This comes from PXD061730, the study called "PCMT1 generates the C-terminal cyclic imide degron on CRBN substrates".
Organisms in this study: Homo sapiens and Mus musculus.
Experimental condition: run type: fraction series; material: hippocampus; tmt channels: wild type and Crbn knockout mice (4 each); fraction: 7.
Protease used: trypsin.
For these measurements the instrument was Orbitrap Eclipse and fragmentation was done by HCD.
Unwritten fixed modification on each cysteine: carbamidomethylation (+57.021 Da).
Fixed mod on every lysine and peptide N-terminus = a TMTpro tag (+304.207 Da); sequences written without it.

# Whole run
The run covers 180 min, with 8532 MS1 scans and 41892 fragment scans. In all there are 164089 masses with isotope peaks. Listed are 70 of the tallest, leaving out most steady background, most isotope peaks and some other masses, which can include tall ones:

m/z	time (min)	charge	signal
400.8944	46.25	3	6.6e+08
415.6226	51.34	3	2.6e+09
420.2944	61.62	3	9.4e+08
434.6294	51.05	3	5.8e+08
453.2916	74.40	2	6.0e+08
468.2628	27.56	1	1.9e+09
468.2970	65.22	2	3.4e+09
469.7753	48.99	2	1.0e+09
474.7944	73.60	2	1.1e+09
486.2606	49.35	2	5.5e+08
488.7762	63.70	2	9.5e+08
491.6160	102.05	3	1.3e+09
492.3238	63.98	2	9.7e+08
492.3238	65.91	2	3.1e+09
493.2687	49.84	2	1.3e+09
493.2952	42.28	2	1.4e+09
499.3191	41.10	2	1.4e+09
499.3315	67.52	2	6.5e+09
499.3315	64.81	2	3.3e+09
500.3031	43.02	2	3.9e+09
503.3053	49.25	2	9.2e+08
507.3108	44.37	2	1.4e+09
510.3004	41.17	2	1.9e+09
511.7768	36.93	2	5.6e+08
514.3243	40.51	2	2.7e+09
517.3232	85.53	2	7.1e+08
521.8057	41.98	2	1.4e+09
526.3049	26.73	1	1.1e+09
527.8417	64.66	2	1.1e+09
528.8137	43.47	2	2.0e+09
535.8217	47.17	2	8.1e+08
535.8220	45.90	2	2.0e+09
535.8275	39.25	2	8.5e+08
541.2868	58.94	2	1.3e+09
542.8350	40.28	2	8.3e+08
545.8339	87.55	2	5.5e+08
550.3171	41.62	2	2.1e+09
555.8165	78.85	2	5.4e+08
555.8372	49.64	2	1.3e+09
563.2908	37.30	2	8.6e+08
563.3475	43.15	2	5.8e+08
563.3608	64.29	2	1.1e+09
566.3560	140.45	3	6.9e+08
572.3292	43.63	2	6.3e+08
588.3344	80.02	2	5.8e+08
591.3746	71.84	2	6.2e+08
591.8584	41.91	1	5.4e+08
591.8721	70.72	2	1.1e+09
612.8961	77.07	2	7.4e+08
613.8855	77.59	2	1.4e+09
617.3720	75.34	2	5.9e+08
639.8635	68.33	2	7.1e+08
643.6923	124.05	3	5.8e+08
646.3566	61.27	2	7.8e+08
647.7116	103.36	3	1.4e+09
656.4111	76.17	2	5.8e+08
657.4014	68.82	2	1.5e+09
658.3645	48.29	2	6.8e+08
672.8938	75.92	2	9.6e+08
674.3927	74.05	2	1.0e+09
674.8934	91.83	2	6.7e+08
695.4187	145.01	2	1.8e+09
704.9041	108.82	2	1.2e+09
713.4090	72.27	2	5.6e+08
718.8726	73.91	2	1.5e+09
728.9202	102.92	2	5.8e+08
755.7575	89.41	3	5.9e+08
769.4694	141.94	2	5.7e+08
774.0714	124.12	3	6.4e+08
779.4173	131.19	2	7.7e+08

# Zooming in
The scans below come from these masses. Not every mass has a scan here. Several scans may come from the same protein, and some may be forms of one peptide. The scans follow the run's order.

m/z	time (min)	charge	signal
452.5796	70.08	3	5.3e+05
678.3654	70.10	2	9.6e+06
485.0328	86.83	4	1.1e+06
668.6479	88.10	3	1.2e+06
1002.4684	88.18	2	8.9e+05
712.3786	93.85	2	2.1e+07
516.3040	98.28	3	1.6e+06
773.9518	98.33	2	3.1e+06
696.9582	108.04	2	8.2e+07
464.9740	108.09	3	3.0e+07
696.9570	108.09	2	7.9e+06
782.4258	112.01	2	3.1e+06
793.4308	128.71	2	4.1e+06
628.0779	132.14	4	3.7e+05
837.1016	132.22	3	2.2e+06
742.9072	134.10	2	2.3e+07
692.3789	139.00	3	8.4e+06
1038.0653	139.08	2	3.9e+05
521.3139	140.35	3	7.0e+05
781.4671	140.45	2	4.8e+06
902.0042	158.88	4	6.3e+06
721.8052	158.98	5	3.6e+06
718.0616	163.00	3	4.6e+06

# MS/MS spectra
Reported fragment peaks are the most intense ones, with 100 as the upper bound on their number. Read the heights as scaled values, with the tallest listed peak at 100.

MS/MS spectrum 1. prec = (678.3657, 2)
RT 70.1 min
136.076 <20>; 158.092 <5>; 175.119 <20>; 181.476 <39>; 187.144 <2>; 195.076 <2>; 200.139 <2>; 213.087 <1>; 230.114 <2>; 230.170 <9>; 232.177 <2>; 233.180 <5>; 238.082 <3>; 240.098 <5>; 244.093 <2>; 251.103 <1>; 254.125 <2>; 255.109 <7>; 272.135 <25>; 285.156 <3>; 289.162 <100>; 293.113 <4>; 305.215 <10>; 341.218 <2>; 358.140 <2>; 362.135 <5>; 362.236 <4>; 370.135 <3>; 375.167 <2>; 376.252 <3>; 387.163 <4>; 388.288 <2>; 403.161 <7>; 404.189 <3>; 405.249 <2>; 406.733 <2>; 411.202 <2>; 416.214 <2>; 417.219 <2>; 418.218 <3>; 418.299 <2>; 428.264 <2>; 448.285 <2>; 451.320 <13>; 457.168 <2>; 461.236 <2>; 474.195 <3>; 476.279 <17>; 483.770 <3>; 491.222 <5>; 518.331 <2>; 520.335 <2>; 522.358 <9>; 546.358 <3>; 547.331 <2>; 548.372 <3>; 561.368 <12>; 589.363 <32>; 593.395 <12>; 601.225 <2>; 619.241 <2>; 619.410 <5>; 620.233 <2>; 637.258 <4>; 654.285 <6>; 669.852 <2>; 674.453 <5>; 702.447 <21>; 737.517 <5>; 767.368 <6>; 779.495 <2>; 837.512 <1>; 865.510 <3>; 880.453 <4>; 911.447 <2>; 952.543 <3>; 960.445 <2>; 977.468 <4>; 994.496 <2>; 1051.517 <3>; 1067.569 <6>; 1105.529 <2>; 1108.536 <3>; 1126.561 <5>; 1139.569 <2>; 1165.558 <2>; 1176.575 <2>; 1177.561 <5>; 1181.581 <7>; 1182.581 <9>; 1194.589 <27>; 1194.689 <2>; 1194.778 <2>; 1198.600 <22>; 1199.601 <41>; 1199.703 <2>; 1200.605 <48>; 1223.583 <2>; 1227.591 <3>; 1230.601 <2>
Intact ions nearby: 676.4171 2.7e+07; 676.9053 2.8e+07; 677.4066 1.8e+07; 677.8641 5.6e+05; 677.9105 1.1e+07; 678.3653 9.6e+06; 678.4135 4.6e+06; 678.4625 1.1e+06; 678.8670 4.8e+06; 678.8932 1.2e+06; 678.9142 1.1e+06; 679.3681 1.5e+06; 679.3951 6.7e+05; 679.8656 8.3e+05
Candidate: GNLIYSDNR 99%
Fragment assignments:
imm(Y) 136.076
y1-NH3+ 158.092
y1+ 175.119
internal-YS 251.103
y2-NH3+ 272.135
y2+ 289.162
tag ion 305.215
internal-NLI 341.218
b1+ 362.236
y3-NH3+ 387.163
y3+ 404.189
a2+ 448.285
y4-NH3+ 474.195
b2+ 476.279
y4+ 491.222
a3+ 561.368
b3+ 589.363
y5-NH3+ 637.258
y5+ 654.285
p-NH3++ 669.852
a4+ 674.453
b4+ 702.447
y6+ 767.368
a5+ 837.512
b5+ 865.510
y7+ 880.453
b6+ 952.543
y8-NH3+ 977.468
y8+ 994.496
b7+ 1067.569

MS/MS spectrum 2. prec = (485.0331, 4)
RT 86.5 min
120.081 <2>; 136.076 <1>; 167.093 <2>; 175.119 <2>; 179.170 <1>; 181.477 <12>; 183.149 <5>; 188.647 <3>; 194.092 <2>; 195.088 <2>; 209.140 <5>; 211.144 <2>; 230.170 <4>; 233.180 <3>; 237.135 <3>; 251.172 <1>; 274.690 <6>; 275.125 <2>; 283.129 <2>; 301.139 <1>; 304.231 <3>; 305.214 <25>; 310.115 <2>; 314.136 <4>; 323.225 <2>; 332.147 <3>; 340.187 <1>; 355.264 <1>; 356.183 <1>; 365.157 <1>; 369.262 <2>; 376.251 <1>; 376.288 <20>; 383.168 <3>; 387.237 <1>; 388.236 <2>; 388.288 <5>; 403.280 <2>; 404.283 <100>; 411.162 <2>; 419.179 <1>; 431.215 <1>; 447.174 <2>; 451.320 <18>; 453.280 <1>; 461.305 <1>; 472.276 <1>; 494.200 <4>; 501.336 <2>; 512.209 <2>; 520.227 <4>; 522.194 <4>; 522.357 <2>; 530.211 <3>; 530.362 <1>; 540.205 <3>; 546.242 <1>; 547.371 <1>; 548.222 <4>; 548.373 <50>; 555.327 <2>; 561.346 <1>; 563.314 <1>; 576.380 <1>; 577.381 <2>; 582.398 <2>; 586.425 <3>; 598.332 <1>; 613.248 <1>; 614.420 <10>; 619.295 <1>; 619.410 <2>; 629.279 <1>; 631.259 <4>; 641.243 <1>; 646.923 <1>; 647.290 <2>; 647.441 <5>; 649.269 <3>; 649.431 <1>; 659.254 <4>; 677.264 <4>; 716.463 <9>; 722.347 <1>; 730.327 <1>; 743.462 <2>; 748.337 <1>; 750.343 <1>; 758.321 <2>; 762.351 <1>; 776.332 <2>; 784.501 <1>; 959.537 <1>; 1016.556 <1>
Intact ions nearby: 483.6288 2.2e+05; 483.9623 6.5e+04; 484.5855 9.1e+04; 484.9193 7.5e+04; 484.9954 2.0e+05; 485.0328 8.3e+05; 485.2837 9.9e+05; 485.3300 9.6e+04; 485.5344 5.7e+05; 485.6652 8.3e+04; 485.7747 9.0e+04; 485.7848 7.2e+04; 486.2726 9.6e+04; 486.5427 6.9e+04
Candidate: VPLETN(deam)GHHVPK 95%
Fragment assignments:
internal-GH-CO 167.093
internal-PL-CO 183.149
internal-GH 195.088
internal-HV-CO 209.140
internal-PL 211.144
internal-HV 237.135
y2++ 274.690
internal-HH 275.125
tag ion 305.214
internal-N(deam)GH 310.115
internal-GHH 332.147
internal-PLE 340.187
a1+ 376.288
b1+ 404.283
internal-TN(deam)GH 411.162
internal-GHHV 431.215
internal-N(deam)GHH 447.174
y1+ 451.320
b2+ 501.336
y2-H2O+ 530.362
y2+ 548.373
a3+ 586.425
b3+ 614.420
y3+ 647.441
b4+ 743.462
y4+ 784.501
b6+ 959.537
b7+ 1016.556

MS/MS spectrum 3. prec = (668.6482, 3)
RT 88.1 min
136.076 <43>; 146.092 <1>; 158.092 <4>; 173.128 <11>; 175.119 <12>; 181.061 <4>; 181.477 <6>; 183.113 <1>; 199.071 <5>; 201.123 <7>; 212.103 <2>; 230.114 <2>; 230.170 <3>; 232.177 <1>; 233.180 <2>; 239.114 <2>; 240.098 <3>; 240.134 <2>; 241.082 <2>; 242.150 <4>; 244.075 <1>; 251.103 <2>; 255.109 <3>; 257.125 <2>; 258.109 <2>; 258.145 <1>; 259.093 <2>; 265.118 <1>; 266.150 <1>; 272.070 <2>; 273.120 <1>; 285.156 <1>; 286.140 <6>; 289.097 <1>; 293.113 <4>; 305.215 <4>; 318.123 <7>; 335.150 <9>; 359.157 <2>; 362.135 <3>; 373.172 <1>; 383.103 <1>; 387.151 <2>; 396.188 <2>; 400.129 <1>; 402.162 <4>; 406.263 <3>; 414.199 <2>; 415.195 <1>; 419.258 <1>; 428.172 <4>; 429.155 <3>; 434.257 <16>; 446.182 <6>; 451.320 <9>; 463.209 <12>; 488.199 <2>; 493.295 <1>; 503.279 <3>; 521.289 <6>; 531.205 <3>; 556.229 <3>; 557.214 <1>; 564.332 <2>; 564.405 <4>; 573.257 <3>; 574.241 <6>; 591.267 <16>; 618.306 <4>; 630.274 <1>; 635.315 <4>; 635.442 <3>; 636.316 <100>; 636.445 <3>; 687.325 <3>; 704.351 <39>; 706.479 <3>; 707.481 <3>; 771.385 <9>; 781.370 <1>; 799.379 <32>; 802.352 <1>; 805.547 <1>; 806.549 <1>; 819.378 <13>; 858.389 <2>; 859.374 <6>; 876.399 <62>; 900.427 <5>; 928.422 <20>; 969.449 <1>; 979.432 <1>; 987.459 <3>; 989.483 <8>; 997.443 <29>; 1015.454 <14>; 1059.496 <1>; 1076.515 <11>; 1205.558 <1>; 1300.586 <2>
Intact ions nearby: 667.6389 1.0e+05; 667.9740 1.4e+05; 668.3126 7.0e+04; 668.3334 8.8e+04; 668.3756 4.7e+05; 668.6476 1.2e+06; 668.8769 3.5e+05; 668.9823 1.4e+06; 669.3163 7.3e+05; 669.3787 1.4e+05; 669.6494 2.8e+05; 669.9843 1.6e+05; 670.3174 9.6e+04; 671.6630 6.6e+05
Candidate: ESDYESIGDLQQCR 99%
Fragment assignments:
imm(Y) 136.076
y1-NH3+ 158.092
internal-SI-CO 173.128
y1+ 175.119
internal-SI-H2O 183.113
internal-SI 201.123
internal-SIG-H2O 240.134
internal-LQ 242.150
internal-QQ 257.125
internal-SIG 258.145
internal-YE-CO 265.118
internal-IGD 286.140
internal-QC 289.097
internal-YE 293.113
tag ion 305.215
y2-NH3+ 318.123
y2+ 335.150
internal-SIGD 373.172
a1+ 406.263
internal-GDLQ 414.199
b1+ 434.257
y3-NH3+ 446.182
y3+ 463.209
a2+ 493.295
b2-H2O+ 503.279
b2+ 521.289
y4-H2O+ 573.257
y4-NH3+ 574.241
y4+ 591.267
b3-H2O+ 618.306
b3+ 636.316
y5-NH3+ 687.325
y5+ 704.351
a4+ 771.385
b4-H2O+ 781.370
b4+ 799.379
y6-NH3+ 802.352
y6+ 819.378
y7-H2O+ 858.389
y7-NH3+ 859.374
y7+ 876.399
a5+ 900.427
b5+ 928.422
a6+ 987.459
y8+ 989.483
b6-H2O+ 997.443
b6+ 1015.454
y9-NH3+ 1059.496
y9+ 1076.515
y10+ 1205.558
b9+ 1300.586

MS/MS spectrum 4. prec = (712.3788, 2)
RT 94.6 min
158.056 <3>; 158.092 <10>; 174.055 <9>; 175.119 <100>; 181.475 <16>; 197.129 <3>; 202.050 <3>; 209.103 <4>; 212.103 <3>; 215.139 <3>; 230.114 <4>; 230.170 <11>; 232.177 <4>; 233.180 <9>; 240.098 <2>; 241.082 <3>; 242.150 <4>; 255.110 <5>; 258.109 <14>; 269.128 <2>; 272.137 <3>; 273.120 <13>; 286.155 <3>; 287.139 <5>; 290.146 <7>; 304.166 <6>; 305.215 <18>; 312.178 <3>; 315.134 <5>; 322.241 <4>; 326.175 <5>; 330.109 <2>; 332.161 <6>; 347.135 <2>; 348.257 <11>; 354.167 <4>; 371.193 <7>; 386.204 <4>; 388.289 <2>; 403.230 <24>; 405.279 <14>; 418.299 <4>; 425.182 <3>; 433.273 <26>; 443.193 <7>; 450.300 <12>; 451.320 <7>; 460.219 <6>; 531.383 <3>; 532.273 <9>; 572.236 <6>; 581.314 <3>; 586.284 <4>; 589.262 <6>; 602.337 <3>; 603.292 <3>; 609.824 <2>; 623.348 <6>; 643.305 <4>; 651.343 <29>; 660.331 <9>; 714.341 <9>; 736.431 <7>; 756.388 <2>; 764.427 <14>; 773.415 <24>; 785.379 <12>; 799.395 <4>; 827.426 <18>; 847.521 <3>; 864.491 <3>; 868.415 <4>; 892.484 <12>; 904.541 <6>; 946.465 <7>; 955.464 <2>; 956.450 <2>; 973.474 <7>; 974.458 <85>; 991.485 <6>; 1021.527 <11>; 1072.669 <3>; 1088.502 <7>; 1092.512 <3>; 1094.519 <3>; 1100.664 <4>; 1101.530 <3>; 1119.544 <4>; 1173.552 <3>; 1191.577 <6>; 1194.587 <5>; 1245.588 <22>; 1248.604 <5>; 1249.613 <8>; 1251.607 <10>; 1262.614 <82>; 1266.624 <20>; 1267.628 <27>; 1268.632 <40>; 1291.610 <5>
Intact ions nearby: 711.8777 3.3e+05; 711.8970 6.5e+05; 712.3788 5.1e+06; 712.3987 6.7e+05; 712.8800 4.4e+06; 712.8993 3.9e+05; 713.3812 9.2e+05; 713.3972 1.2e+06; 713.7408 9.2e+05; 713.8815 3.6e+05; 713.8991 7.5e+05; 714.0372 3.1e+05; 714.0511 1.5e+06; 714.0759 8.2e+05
Candidate: QW(diox)LQEIDR 90%
Fragment assignments:
y1-NH3+ 158.092
y1+ 175.119
internal-QE-CO 230.114
internal-QE-H2O 240.098
internal-LQ 242.150
internal-QE 258.109
y2-H2O+ 272.137
y2-NH3+ 273.120
y2+ 290.146
internal-W(diox)L-CO 304.166
tag ion 305.215
internal-W(diox)L 332.161
internal-LQE 371.193
y3-NH3+ 386.204
y3+ 403.230
a1+ 405.279
b1+ 433.273
internal-W(diox)LQ 460.219
y4+ 532.273
internal-W(diox)LQE 589.262
a2+ 623.348
y5-NH3+ 643.305
b2+ 651.343
y5+ 660.331
a3+ 736.431
y6-NH3+ 756.388
b3+ 764.427
y6+ 773.415
a4+ 864.491
b4+ 892.484
y7-H2O+ 973.474
y7-NH3+ 974.458
y7+ 991.485
b5+ 1021.527

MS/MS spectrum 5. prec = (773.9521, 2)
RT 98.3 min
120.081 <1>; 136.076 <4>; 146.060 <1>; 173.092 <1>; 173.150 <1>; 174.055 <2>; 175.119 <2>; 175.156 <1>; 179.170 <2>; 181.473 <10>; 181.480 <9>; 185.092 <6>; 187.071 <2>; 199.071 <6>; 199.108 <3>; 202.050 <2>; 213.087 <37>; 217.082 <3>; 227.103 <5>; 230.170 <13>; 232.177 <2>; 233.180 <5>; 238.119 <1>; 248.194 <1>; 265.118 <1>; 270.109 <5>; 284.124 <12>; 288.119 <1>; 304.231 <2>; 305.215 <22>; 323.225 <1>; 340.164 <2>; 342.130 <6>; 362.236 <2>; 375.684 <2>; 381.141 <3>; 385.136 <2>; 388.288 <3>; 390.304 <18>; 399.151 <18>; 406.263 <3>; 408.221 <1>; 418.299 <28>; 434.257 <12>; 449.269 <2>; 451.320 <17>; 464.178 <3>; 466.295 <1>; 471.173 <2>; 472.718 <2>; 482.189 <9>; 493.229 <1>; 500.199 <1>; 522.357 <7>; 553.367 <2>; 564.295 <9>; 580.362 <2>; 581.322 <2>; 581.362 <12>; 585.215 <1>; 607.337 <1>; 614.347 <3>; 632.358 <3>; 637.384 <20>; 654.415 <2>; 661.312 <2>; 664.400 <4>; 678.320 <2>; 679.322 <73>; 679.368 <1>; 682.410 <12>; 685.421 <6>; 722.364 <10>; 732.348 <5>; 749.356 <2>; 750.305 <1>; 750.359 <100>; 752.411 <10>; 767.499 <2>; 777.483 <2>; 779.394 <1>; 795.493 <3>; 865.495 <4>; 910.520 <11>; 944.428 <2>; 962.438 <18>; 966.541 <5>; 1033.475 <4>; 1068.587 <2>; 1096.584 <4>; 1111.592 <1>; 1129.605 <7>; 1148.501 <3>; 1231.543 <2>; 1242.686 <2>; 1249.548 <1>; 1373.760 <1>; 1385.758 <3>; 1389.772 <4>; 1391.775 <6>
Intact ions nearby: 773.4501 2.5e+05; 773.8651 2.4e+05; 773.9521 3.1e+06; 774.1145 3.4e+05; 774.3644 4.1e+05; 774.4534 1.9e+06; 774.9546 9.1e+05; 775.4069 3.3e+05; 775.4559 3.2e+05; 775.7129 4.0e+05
Candidate: IYTIDGEK 99%
Fragment assignments:
imm(Y) 136.076
tag ion 305.215
a1+ 390.304
b1+ 418.299
y1+ 451.320
internal-YTID 493.229
a2+ 553.367
y2+ 580.362
b2+ 581.362
y3+ 637.384
a3+ 654.415
b3-H2O+ 664.400
b3+ 682.410
y4+ 752.411
a4+ 767.499
b4-H2O+ 777.483
b4+ 795.493
y5+ 865.495
b5+ 910.520
y6+ 966.541
a7+ 1068.587
b7+ 1096.584
y7-H2O+ 1111.592
y7+ 1129.605

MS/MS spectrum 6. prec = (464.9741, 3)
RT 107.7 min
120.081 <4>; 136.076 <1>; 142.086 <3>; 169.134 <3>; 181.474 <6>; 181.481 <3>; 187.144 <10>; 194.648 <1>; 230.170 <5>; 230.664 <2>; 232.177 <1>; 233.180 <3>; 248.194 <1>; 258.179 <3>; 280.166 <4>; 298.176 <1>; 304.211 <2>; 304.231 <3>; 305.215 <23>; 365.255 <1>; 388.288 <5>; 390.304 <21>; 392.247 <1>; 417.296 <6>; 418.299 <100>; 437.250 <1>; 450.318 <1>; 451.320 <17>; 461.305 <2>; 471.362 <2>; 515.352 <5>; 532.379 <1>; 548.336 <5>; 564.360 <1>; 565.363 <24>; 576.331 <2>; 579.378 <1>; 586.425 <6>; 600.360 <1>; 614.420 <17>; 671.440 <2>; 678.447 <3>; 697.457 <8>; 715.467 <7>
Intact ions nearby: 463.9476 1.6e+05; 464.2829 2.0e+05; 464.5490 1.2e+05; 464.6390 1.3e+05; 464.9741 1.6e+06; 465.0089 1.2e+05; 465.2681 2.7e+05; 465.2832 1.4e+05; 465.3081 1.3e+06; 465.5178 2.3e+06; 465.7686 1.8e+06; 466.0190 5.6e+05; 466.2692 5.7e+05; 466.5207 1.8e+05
Candidate: LPVTINK 99%
Fragment assignments:
internal-PVT-H2O 280.166
internal-PVT 298.176
tag ion 305.215
a1+ 390.304
b1+ 418.299
y1+ 451.320
b2+ 515.352
y2-NH3+ 548.336
y2+ 565.363
a3+ 586.425
b3+ 614.420
y3+ 678.447
b4-H2O+ 697.457
b4+ 715.467

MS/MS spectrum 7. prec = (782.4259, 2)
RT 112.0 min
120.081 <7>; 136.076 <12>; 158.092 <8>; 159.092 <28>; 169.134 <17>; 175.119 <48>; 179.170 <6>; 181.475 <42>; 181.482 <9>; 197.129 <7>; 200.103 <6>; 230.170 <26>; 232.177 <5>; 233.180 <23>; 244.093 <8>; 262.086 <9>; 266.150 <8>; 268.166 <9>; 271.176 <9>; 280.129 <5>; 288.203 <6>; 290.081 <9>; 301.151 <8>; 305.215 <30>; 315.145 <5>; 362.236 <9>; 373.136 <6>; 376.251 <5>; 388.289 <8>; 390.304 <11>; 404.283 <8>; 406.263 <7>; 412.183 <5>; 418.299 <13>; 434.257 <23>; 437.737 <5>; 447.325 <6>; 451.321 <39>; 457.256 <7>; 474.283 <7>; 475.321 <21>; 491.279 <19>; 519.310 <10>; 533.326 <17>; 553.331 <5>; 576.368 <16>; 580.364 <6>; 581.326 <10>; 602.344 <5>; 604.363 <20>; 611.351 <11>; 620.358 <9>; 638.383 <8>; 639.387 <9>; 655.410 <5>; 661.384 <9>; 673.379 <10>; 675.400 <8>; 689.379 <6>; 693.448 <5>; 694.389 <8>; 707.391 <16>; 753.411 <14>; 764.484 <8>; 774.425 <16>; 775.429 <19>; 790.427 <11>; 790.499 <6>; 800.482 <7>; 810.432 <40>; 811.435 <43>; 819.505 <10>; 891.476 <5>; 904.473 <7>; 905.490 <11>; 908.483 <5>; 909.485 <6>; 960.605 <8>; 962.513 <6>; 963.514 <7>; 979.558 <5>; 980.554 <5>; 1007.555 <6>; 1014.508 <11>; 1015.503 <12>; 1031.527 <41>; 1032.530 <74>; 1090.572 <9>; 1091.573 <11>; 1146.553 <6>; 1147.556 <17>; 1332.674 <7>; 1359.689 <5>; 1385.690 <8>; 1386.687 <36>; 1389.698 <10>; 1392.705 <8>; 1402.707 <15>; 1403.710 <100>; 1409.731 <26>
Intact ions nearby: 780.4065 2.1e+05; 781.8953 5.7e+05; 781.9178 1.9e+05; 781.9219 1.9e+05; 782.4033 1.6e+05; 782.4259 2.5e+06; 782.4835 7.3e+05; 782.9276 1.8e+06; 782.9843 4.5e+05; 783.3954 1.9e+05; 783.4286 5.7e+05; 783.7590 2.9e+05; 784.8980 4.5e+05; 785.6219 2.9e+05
Candidate: LDQETAQWLR 99%
Fragment assignments:
y1-NH3+ 158.092
imm(W) 159.092
y1+ 175.119
y2-NH3+ 271.176
y2+ 288.203
internal-TAQ 301.151
tag ion 305.215
internal-DQE 373.136
a1+ 390.304
b1+ 418.299
y3-NH3+ 457.256
y3+ 474.283
b2+ 533.326
y4+ 602.344
b3+ 661.384
y5+ 673.379
y6+ 774.425
b4+ 790.427
b5+ 891.476
b6+ 962.513
b6+ isotope 963.514
y8-NH3+ 1014.508
y8-NH3+ isotope 1015.503
y8+ 1031.527
b7+ 1090.572
b7+ isotope 1091.573
y9+ 1146.553

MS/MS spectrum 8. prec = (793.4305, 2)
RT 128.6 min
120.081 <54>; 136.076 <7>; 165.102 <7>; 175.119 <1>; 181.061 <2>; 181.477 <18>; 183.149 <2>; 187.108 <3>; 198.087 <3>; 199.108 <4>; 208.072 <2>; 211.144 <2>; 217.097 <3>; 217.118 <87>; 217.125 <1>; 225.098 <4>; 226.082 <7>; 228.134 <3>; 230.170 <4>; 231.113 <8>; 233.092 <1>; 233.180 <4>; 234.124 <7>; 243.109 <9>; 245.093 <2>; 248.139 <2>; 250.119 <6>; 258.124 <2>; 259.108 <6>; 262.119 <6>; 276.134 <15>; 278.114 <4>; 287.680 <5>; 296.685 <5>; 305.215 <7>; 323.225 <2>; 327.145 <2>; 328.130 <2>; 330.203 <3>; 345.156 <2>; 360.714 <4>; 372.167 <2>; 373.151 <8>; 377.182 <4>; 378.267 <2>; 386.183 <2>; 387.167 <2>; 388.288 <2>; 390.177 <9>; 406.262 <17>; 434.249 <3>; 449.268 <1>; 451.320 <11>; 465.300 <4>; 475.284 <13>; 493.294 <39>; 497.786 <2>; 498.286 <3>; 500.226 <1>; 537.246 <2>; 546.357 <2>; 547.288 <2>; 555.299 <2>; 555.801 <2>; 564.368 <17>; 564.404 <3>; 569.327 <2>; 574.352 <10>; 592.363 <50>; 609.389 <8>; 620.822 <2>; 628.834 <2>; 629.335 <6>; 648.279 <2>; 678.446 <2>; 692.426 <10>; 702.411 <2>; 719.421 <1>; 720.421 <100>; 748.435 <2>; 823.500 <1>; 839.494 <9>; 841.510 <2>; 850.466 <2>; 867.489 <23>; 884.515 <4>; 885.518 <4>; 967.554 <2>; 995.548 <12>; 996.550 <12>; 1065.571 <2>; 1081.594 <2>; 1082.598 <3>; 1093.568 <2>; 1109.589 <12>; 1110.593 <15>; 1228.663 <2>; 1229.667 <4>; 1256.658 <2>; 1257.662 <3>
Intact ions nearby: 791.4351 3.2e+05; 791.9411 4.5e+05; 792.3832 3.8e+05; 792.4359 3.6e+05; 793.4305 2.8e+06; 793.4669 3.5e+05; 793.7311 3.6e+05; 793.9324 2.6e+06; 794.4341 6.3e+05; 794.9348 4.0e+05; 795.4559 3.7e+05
Candidate: TSVQFQNFLPT 99%
Fragment assignments:
imm(F) 120.081
internal-LP-CO 183.149
internal-SV 187.108
y2-H2O+ 199.108
internal-LP 211.144
y2+ 217.118
internal-VQ 228.134
internal-NF-CO 234.124
internal-QN 243.109
internal-QF-CO 248.139
internal-NF 262.119
internal-QF 276.134
tag ion 305.215
y3+ 330.203
a1+ 378.267
internal-FQN 390.177
b1+ 406.262
a2+ 465.300
b2-H2O+ 475.284
b2+ 493.294
internal-FQNF 537.246
a3+ 564.368
b3-H2O+ 574.352
b3+ 592.363
a4+ 692.426
b4-H2O+ 702.411
b4+ 720.421
a5+ 839.494
b5-NH3+ 850.466
b5+ 867.489
a6+ 967.554
b6+ 995.548
b6+ isotope 996.550
a7+ 1081.594
y9+ 1093.568
b7+ 1109.589
b7+ isotope 1110.593
a8+ 1228.663
a8+ isotope 1229.667
b8+ 1256.658

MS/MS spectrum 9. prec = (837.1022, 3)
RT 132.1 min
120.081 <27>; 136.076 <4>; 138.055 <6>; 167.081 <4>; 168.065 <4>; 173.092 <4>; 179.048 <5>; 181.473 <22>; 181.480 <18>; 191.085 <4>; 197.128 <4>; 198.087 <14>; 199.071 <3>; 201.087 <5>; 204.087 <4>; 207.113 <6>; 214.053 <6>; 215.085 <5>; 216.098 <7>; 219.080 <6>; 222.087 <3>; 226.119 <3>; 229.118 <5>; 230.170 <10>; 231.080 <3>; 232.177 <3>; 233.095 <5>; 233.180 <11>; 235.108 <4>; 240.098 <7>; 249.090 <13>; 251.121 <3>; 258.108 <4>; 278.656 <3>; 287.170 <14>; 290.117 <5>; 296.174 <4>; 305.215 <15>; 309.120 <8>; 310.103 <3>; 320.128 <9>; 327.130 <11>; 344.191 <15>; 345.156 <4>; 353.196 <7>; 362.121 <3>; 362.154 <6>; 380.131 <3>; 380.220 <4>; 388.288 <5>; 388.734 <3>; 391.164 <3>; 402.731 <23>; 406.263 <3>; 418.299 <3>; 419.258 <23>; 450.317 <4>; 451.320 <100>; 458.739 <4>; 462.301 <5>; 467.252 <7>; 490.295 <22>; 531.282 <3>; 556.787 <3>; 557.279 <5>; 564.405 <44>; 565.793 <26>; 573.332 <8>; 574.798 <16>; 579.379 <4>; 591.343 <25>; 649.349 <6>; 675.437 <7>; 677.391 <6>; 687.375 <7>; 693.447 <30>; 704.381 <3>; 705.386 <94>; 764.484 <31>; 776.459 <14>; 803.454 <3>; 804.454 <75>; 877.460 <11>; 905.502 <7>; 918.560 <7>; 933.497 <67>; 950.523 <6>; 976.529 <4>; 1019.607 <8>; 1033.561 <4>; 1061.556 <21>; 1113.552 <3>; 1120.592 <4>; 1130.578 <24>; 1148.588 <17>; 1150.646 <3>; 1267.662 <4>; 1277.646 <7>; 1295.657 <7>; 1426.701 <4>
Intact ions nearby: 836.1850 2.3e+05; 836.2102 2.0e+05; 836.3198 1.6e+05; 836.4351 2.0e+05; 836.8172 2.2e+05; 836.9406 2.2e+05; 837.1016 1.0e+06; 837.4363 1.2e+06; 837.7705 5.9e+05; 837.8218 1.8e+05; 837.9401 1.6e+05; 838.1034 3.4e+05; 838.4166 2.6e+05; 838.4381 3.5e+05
Candidate: NATNVEQSFMTM(ox)AAEIK 90%; alternatively NATNVEQSFM(ox)TMAAEIK 10%
The peaks do not settle the modification site.
Fragment assignments (best match):
imm(F) 120.081
internal-AT 173.092
internal-M(ox)A-CO 191.085
internal-TN-H2O 198.087
internal-AE 201.087
internal-SF-CO 207.113
internal-MT-H2O 215.085
internal-TN 216.098
internal-M(ox)A 219.080
internal-VE 229.118
internal-TM(ox)-H2O 231.080
internal-MT 233.095
internal-SF 235.108
internal-EQ-H2O 240.098
internal-TM(ox) 249.090
internal-EQ 258.108
internal-M(ox)AA 290.117
tag ion 305.215
internal-TM(ox)A 320.128
internal-MTM(ox)-H2O 362.121
internal-MTM(ox) 380.131
internal-TM(ox)AA 391.164
b1+ 419.258
y1+ 451.320
a2+ 462.301
b2+ 490.295
y2+ 564.405
b3-H2O+ 573.332
b3+ 591.343
y3-H2O+ 675.437
a4+ 677.391
b4-H2O+ 687.375
y3+ 693.447
b4+ 705.386
y4+ 764.484
a5+ 776.459
b5+ 804.454
a6+ 905.502
y6-CH4SO+ 918.560
b6+ 933.497
y7-CH4SO+ 1019.607
a7+ 1033.561
b7+ 1061.556
a8+ 1120.592
b8-H2O+ 1130.578
b8+ 1148.588
y8-CH4SO+ 1150.646
a9+ 1267.662
b9-H2O+ 1277.646
b9+ 1295.657
b10+ 1426.701

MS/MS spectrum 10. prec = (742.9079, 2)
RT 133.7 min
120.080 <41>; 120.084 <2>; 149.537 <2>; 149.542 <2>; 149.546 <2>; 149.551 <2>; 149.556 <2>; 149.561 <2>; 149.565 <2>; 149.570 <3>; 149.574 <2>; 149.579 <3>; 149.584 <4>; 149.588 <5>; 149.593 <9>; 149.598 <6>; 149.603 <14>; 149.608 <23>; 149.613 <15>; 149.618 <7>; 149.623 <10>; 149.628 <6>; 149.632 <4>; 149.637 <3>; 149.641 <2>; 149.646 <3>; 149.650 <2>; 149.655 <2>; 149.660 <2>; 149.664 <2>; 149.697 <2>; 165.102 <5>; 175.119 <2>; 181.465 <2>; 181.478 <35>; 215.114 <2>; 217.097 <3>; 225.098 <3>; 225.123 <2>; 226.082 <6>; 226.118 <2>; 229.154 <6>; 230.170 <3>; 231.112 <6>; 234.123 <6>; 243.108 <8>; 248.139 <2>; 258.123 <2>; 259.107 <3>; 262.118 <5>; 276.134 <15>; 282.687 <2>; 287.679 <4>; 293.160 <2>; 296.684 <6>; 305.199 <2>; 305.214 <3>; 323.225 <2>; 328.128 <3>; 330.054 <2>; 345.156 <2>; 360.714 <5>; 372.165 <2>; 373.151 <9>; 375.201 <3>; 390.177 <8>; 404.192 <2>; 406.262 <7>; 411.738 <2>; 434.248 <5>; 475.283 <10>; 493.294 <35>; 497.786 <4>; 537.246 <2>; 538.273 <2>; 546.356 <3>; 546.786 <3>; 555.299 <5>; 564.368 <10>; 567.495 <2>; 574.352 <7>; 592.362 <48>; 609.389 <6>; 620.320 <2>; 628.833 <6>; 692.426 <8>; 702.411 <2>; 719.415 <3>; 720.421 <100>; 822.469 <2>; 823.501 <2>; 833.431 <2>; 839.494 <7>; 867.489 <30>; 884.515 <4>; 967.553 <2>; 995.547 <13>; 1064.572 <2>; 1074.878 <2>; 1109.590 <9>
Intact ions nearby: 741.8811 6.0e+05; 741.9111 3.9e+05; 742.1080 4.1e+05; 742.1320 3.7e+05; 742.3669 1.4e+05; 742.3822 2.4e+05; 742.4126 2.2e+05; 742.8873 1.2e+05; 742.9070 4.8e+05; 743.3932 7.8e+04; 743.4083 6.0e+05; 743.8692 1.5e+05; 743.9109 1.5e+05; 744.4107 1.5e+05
Relative to scan 8, this peptide measures about 101.05 Da lighter. Shared peaks include that scan's b1+, b2+, b3+, b4+, b5+, b6+ and b7+. Moved by the same mass: that scan's y3+ to 229.154 (y2+ here).
Candidate: TSVQFQNFLP 99%
Fragment assignments:
imm(F) 120.080
internal-QN-CO 215.114
y2+ 229.154
internal-NF-CO 234.123
internal-QN 243.108
internal-QF-CO 248.139
internal-NF 262.118
internal-QF 276.134
tag ion 305.214
internal-VQF 375.201
internal-FQN 390.177
internal-QFQ 404.192
b1+ 406.262
b2-H2O+ 475.283
b2+ 493.294
internal-FQNF 537.246
a3+ 564.368
b3-H2O+ 574.352
b3+ 592.362
a4+ 692.426
b4-H2O+ 702.411
b4+ 720.421
a5+ 839.494
b5+ 867.489
a6+ 967.553
b6+ 995.547
b7+ 1109.590

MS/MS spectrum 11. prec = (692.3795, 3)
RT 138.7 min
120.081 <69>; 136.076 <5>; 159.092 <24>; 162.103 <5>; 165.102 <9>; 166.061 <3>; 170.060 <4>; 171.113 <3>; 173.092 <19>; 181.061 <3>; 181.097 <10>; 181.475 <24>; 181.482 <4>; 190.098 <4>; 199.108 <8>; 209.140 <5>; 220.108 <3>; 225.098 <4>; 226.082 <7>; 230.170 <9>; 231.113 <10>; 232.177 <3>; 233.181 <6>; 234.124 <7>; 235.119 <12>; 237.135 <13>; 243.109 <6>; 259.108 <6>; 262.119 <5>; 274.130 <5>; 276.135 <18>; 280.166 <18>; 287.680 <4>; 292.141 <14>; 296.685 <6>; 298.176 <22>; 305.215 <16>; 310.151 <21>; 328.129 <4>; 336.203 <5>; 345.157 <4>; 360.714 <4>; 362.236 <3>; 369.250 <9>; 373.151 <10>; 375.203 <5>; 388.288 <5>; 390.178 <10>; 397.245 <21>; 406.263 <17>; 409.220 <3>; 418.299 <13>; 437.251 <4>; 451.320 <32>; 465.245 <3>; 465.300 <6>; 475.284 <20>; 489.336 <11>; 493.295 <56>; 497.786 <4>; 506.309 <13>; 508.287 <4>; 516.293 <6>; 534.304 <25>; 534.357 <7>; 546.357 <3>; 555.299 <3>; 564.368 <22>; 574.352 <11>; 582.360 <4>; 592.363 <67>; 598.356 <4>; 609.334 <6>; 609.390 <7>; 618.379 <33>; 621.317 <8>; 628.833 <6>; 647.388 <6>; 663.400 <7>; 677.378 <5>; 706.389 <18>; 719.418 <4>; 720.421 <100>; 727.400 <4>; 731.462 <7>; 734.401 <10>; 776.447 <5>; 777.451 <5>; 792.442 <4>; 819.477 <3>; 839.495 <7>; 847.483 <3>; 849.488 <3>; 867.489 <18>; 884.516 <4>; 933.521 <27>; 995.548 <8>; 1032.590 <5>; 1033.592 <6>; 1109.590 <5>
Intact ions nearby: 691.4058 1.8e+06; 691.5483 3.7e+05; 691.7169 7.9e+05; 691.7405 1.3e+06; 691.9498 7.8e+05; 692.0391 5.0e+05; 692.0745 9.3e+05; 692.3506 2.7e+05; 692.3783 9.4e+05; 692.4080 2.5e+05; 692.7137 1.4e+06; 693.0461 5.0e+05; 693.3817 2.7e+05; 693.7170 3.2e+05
Against scan 8, this peptide measures about 489.27 Da heavier. Recurring here: that scan's b1+, b2+, b3+, b4+, b5+, b6+ and b7+. Shifted by that mass: scan 8's y2+ to 706.389 (y7+ here), y3+ to 819.477 (y8+ here).
Candidate: TSVQFQNFLPTVVHPG 99%
Fragment assignments:
imm(F) 120.081
internal-PT-CO 171.113
y2+ 173.092
internal-PT-H2O 181.097
internal-PT 199.108
internal-VH-CO 209.140
internal-NF-CO 234.124
internal-HP 235.119
internal-VH 237.135
internal-QN 243.109
internal-NF 262.119
internal-QF 276.135
internal-PTV-H2O 280.166
y3-H2O+ 292.141
internal-PTV 298.176
tag ion 305.215
y3+ 310.151
internal-VVH 336.203
internal-VQF 375.203
internal-FQN 390.178
internal-PTVV 397.245
b1+ 406.263
y4+ 409.220
internal-TVVH 437.251
a2+ 465.300
b2-H2O+ 475.284
b2+ 493.295
y5+ 508.287
internal-PTVVH 534.304
a3+ 564.368
b3-H2O+ 574.352
b3+ 592.363
y6+ 609.334
y7+ 706.389
b4+ 720.421
y8+ 819.477
a5+ 839.495
b5+ 867.489
b6+ 995.548
b7+ 1109.590

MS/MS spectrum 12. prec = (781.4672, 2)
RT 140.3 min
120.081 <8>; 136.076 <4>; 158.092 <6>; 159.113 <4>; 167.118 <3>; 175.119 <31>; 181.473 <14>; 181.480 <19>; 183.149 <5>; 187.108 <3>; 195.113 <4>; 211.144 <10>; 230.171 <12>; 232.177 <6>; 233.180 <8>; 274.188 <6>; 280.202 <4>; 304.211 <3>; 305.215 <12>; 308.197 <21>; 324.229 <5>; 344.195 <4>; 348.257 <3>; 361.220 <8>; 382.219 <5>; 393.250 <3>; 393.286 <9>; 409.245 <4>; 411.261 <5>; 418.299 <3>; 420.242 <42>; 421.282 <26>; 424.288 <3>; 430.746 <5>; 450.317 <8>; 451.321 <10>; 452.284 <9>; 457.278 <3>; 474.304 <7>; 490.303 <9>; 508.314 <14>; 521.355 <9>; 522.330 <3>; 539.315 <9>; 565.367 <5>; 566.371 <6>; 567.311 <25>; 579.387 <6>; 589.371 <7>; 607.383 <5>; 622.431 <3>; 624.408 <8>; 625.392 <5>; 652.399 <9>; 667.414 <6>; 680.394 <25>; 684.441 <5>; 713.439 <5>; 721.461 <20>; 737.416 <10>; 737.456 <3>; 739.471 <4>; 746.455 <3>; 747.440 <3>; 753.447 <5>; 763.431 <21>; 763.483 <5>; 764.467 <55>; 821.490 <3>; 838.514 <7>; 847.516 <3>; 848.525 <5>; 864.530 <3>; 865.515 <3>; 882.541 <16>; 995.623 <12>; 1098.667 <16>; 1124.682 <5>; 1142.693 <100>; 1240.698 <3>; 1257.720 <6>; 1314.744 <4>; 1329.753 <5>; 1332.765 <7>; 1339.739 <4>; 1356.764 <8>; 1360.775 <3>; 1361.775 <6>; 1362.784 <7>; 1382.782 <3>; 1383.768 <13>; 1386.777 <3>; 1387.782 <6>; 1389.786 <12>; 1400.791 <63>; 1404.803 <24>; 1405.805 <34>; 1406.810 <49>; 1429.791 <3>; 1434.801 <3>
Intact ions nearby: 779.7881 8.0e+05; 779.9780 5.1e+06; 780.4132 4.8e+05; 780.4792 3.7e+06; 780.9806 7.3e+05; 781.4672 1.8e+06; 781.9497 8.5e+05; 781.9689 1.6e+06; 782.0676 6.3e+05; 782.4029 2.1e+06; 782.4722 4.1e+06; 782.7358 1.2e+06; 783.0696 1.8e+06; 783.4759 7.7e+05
Candidate: DFLTPPLLSVR 99%
Fragment assignments:
imm(F) 120.081
y1-NH3+ 158.092
y1+ 175.119
y2+ 274.188
tag ion 305.215
internal-PPL 308.197
internal-PLL 324.229
y3-NH3+ 344.195
y3+ 361.220
internal-LTPP 409.245
internal-PLLS 411.261
b1+ 420.242
internal-PPLL 421.282
y4-NH3+ 457.278
y4+ 474.304
internal-PPLLS 508.314
a2+ 539.315
b2+ 567.311
internal-PPLLSV 607.383
a3+ 652.399
y6-NH3+ 667.414
b3+ 680.394
y6+ 684.441
b4-H2O+ 763.431
y7-H2O+ 763.483
y7-NH3+ 764.467
y8-H2O+ 864.530
y8-NH3+ 865.515
y8+ 882.541
y9+ 995.623
y10-H2O+ 1124.682
y10+ 1142.693

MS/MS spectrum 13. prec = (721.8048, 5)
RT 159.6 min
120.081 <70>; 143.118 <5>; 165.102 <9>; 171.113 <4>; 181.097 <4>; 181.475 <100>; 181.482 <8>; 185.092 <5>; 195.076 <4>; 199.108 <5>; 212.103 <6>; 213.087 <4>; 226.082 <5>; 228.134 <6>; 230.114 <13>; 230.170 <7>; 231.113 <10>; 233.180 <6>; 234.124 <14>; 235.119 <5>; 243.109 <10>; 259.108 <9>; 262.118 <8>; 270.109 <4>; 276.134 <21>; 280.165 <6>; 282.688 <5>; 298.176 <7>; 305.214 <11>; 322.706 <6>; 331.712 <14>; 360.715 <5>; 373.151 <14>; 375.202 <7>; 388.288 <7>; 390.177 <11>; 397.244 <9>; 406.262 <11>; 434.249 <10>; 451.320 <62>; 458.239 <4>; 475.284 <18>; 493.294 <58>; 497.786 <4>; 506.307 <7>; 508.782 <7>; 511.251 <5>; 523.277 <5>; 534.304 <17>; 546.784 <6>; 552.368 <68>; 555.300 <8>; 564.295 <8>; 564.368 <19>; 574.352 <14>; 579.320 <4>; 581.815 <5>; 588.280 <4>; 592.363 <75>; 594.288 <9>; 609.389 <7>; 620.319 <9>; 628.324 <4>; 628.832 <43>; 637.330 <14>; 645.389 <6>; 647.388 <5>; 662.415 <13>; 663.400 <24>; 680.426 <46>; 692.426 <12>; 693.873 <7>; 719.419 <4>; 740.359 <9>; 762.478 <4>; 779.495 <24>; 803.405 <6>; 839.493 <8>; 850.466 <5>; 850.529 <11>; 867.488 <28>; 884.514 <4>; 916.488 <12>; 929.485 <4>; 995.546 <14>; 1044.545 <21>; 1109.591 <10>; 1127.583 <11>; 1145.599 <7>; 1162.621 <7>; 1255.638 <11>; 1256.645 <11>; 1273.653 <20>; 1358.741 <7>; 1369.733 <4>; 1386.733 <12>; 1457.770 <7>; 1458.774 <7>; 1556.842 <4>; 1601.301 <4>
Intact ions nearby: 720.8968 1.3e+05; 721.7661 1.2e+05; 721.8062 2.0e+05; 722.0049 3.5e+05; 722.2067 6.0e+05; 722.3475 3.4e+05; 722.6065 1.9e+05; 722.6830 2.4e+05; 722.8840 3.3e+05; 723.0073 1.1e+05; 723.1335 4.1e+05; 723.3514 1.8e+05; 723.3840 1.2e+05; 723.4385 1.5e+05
Relative to scan 11, the neutral mass is about 1529.87 Da heavier. Recurring here: that scan's b1+, b2+, b3+, b5+, b6+ and b7+.
Candidate: TSVQFQNFLPTVVHPGDLQTQLAVQTK 99%
Fragment assignments:
imm(F) 120.081
internal-AV-CO 143.118
internal-AV 171.113
internal-PT-H2O 181.097
internal-PT 199.108
internal-QT-H2O 212.103
internal-VQ 228.134
internal-QT 230.114
internal-NF-CO 234.124
internal-HP 235.119
internal-QN 243.109
internal-NF 262.118
internal-PGD 270.109
internal-QF 276.134
internal-PTV-H2O 280.165
internal-PTV 298.176
tag ion 305.214
y3-H2O++ 331.712
internal-VQF 375.202
internal-FQN 390.177
internal-PTVV 397.244
b1+ 406.262
y1+ 451.320
b2-H2O+ 475.284
b2+ 493.294
internal-PGDLQ 511.251
internal-PTVVH 534.304
y2+ 552.368
a3+ 564.368
b3-H2O+ 574.352
b3+ 592.363
y3-H2O+ 662.415
y3-NH3+ 663.400
y3+ 680.426
y4+ 779.495
a5+ 839.493
b5-NH3+ 850.466
y5+ 850.529
b5+ 867.488
b6+ 995.546
b7+ 1109.591
b9+ 1369.733

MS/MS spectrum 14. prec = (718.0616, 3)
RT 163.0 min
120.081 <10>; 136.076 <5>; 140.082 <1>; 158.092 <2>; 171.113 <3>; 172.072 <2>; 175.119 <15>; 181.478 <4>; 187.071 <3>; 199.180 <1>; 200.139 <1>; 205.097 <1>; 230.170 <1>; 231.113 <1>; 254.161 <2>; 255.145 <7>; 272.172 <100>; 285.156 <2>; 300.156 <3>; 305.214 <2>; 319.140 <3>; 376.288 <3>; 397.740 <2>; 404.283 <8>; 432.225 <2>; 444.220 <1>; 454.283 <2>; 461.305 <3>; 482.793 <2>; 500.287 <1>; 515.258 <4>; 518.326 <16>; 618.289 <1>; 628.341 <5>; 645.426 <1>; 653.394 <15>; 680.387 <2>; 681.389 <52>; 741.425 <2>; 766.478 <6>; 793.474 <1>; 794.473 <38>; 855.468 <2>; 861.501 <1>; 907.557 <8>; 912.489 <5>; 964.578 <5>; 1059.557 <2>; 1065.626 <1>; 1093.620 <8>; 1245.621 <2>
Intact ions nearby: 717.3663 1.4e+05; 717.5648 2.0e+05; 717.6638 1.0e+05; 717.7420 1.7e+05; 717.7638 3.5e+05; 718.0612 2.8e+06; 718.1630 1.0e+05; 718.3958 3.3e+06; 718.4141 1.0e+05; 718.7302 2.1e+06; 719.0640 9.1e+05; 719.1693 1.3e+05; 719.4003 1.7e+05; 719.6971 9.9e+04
Candidate: VGGYILGEFGNLIAGDPR 99%
Fragment assignments:
imm(F) 120.081
imm(Y) 136.076
y1-NH3+ 158.092
internal-LG 171.113
internal-GN 172.072
y1+ 175.119
internal-GE 187.071
internal-FG 205.097
y2-H2O+ 254.161
y2-NH3+ 255.145
y2+ 272.172
internal-GNL 285.156
internal-LGE 300.156
tag ion 305.214
internal-FGN 319.140
a1+ 376.288
b1+ 404.283
internal-FGNL 432.225
y4+ 444.220
b2+ 461.305
y5+ 515.258
b3+ 518.326
y6+ 628.341
a4+ 653.394
b4+ 681.389
y7+ 741.425
a5+ 766.478
b5+ 794.473
y8+ 855.468
b6+ 907.557
y9+ 912.489
b7+ 964.578
y10+ 1059.557
a8+ 1065.626
b8+ 1093.620
y12+ 1245.621

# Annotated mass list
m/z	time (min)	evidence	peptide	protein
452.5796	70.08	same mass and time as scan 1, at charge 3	GNLIYSDNR	Grin2a
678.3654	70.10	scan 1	GNLIYSDNR	Grin2a
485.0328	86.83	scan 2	VPLETN(deam)GHHVPK	Pag1
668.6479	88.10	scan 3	ESDYESIGDLQQCR	Pag1
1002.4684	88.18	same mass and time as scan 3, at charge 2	ESDYESIGDLQQCR	Pag1
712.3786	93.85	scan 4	QW(diox)LQEIDR	Rab1a (or a close relative)
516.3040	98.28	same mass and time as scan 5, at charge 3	IYTIDGEK	Grin2a
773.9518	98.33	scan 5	IYTIDGEK	Grin2a
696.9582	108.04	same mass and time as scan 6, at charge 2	LPVTINK	Ap2a1
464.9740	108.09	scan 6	LPVTINK	Ap2a1
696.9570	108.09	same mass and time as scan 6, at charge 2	LPVTINK	Ap2a1
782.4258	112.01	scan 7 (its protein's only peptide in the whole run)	LDQETAQWLR	Pgm2 (rests on one peptide)
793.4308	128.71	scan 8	TSVQFQNFLPT	Ap2a1
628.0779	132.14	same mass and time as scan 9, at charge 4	NATNVEQSFMTM(ox)AAEIK (site uncertain)	Rab1a
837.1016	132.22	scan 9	NATNVEQSFMTM(ox)AAEIK (site uncertain)	Rab1a
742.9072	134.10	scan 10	TSVQFQNFLP	Ap2a1
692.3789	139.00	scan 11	TSVQFQNFLPTVVHPG	Ap2a1
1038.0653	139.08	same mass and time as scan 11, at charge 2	TSVQFQNFLPTVVHPG	Ap2a1
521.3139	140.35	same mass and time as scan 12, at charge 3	DFLTPPLLSVR	Ap2a1
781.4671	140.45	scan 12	DFLTPPLLSVR	Ap2a1
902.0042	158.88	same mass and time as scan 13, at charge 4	TSVQFQNFLPTVVHPGDLQTQLAVQTK	Ap2a1
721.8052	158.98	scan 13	TSVQFQNFLPTVVHPGDLQTQLAVQTK	Ap2a1
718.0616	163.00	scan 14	VGGYILGEFGNLIAGDPR	Ap2a1 (or a close relative)

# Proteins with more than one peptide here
- Scans 1 and 5: 2 peptides of Glutamate receptor ionotropic, NMDA 2A (Grin2a, P35436). These scans cover residues 939-947 and 1117-1124 of its 1464 residues.
- Scans 2 and 3: 2 peptides of Phosphoprotein associated with glycosphingolipid-enriched microdomains 1 (Pag1, Q3U1F9). These scans cover residues 399-424 of its 429 residues.
- Scans 4 and 9: 2 peptides of Ras-related protein Rab-1A (Rab1a, P62821). These scans cover residues 104-111 and 157-173 of its 205 residues. 1 of the peptides could also come from a close relative.
- Scans 6, 8, 10, 11, 12, 13 and 14: 7 peptides of AP-2 complex subunit alpha-1 (Ap2a1, P17426). These scans cover residues 499-516, 784-810, 833-843 and 857-863 of its 977 residues. 1 of the peptides could also come from a close relative.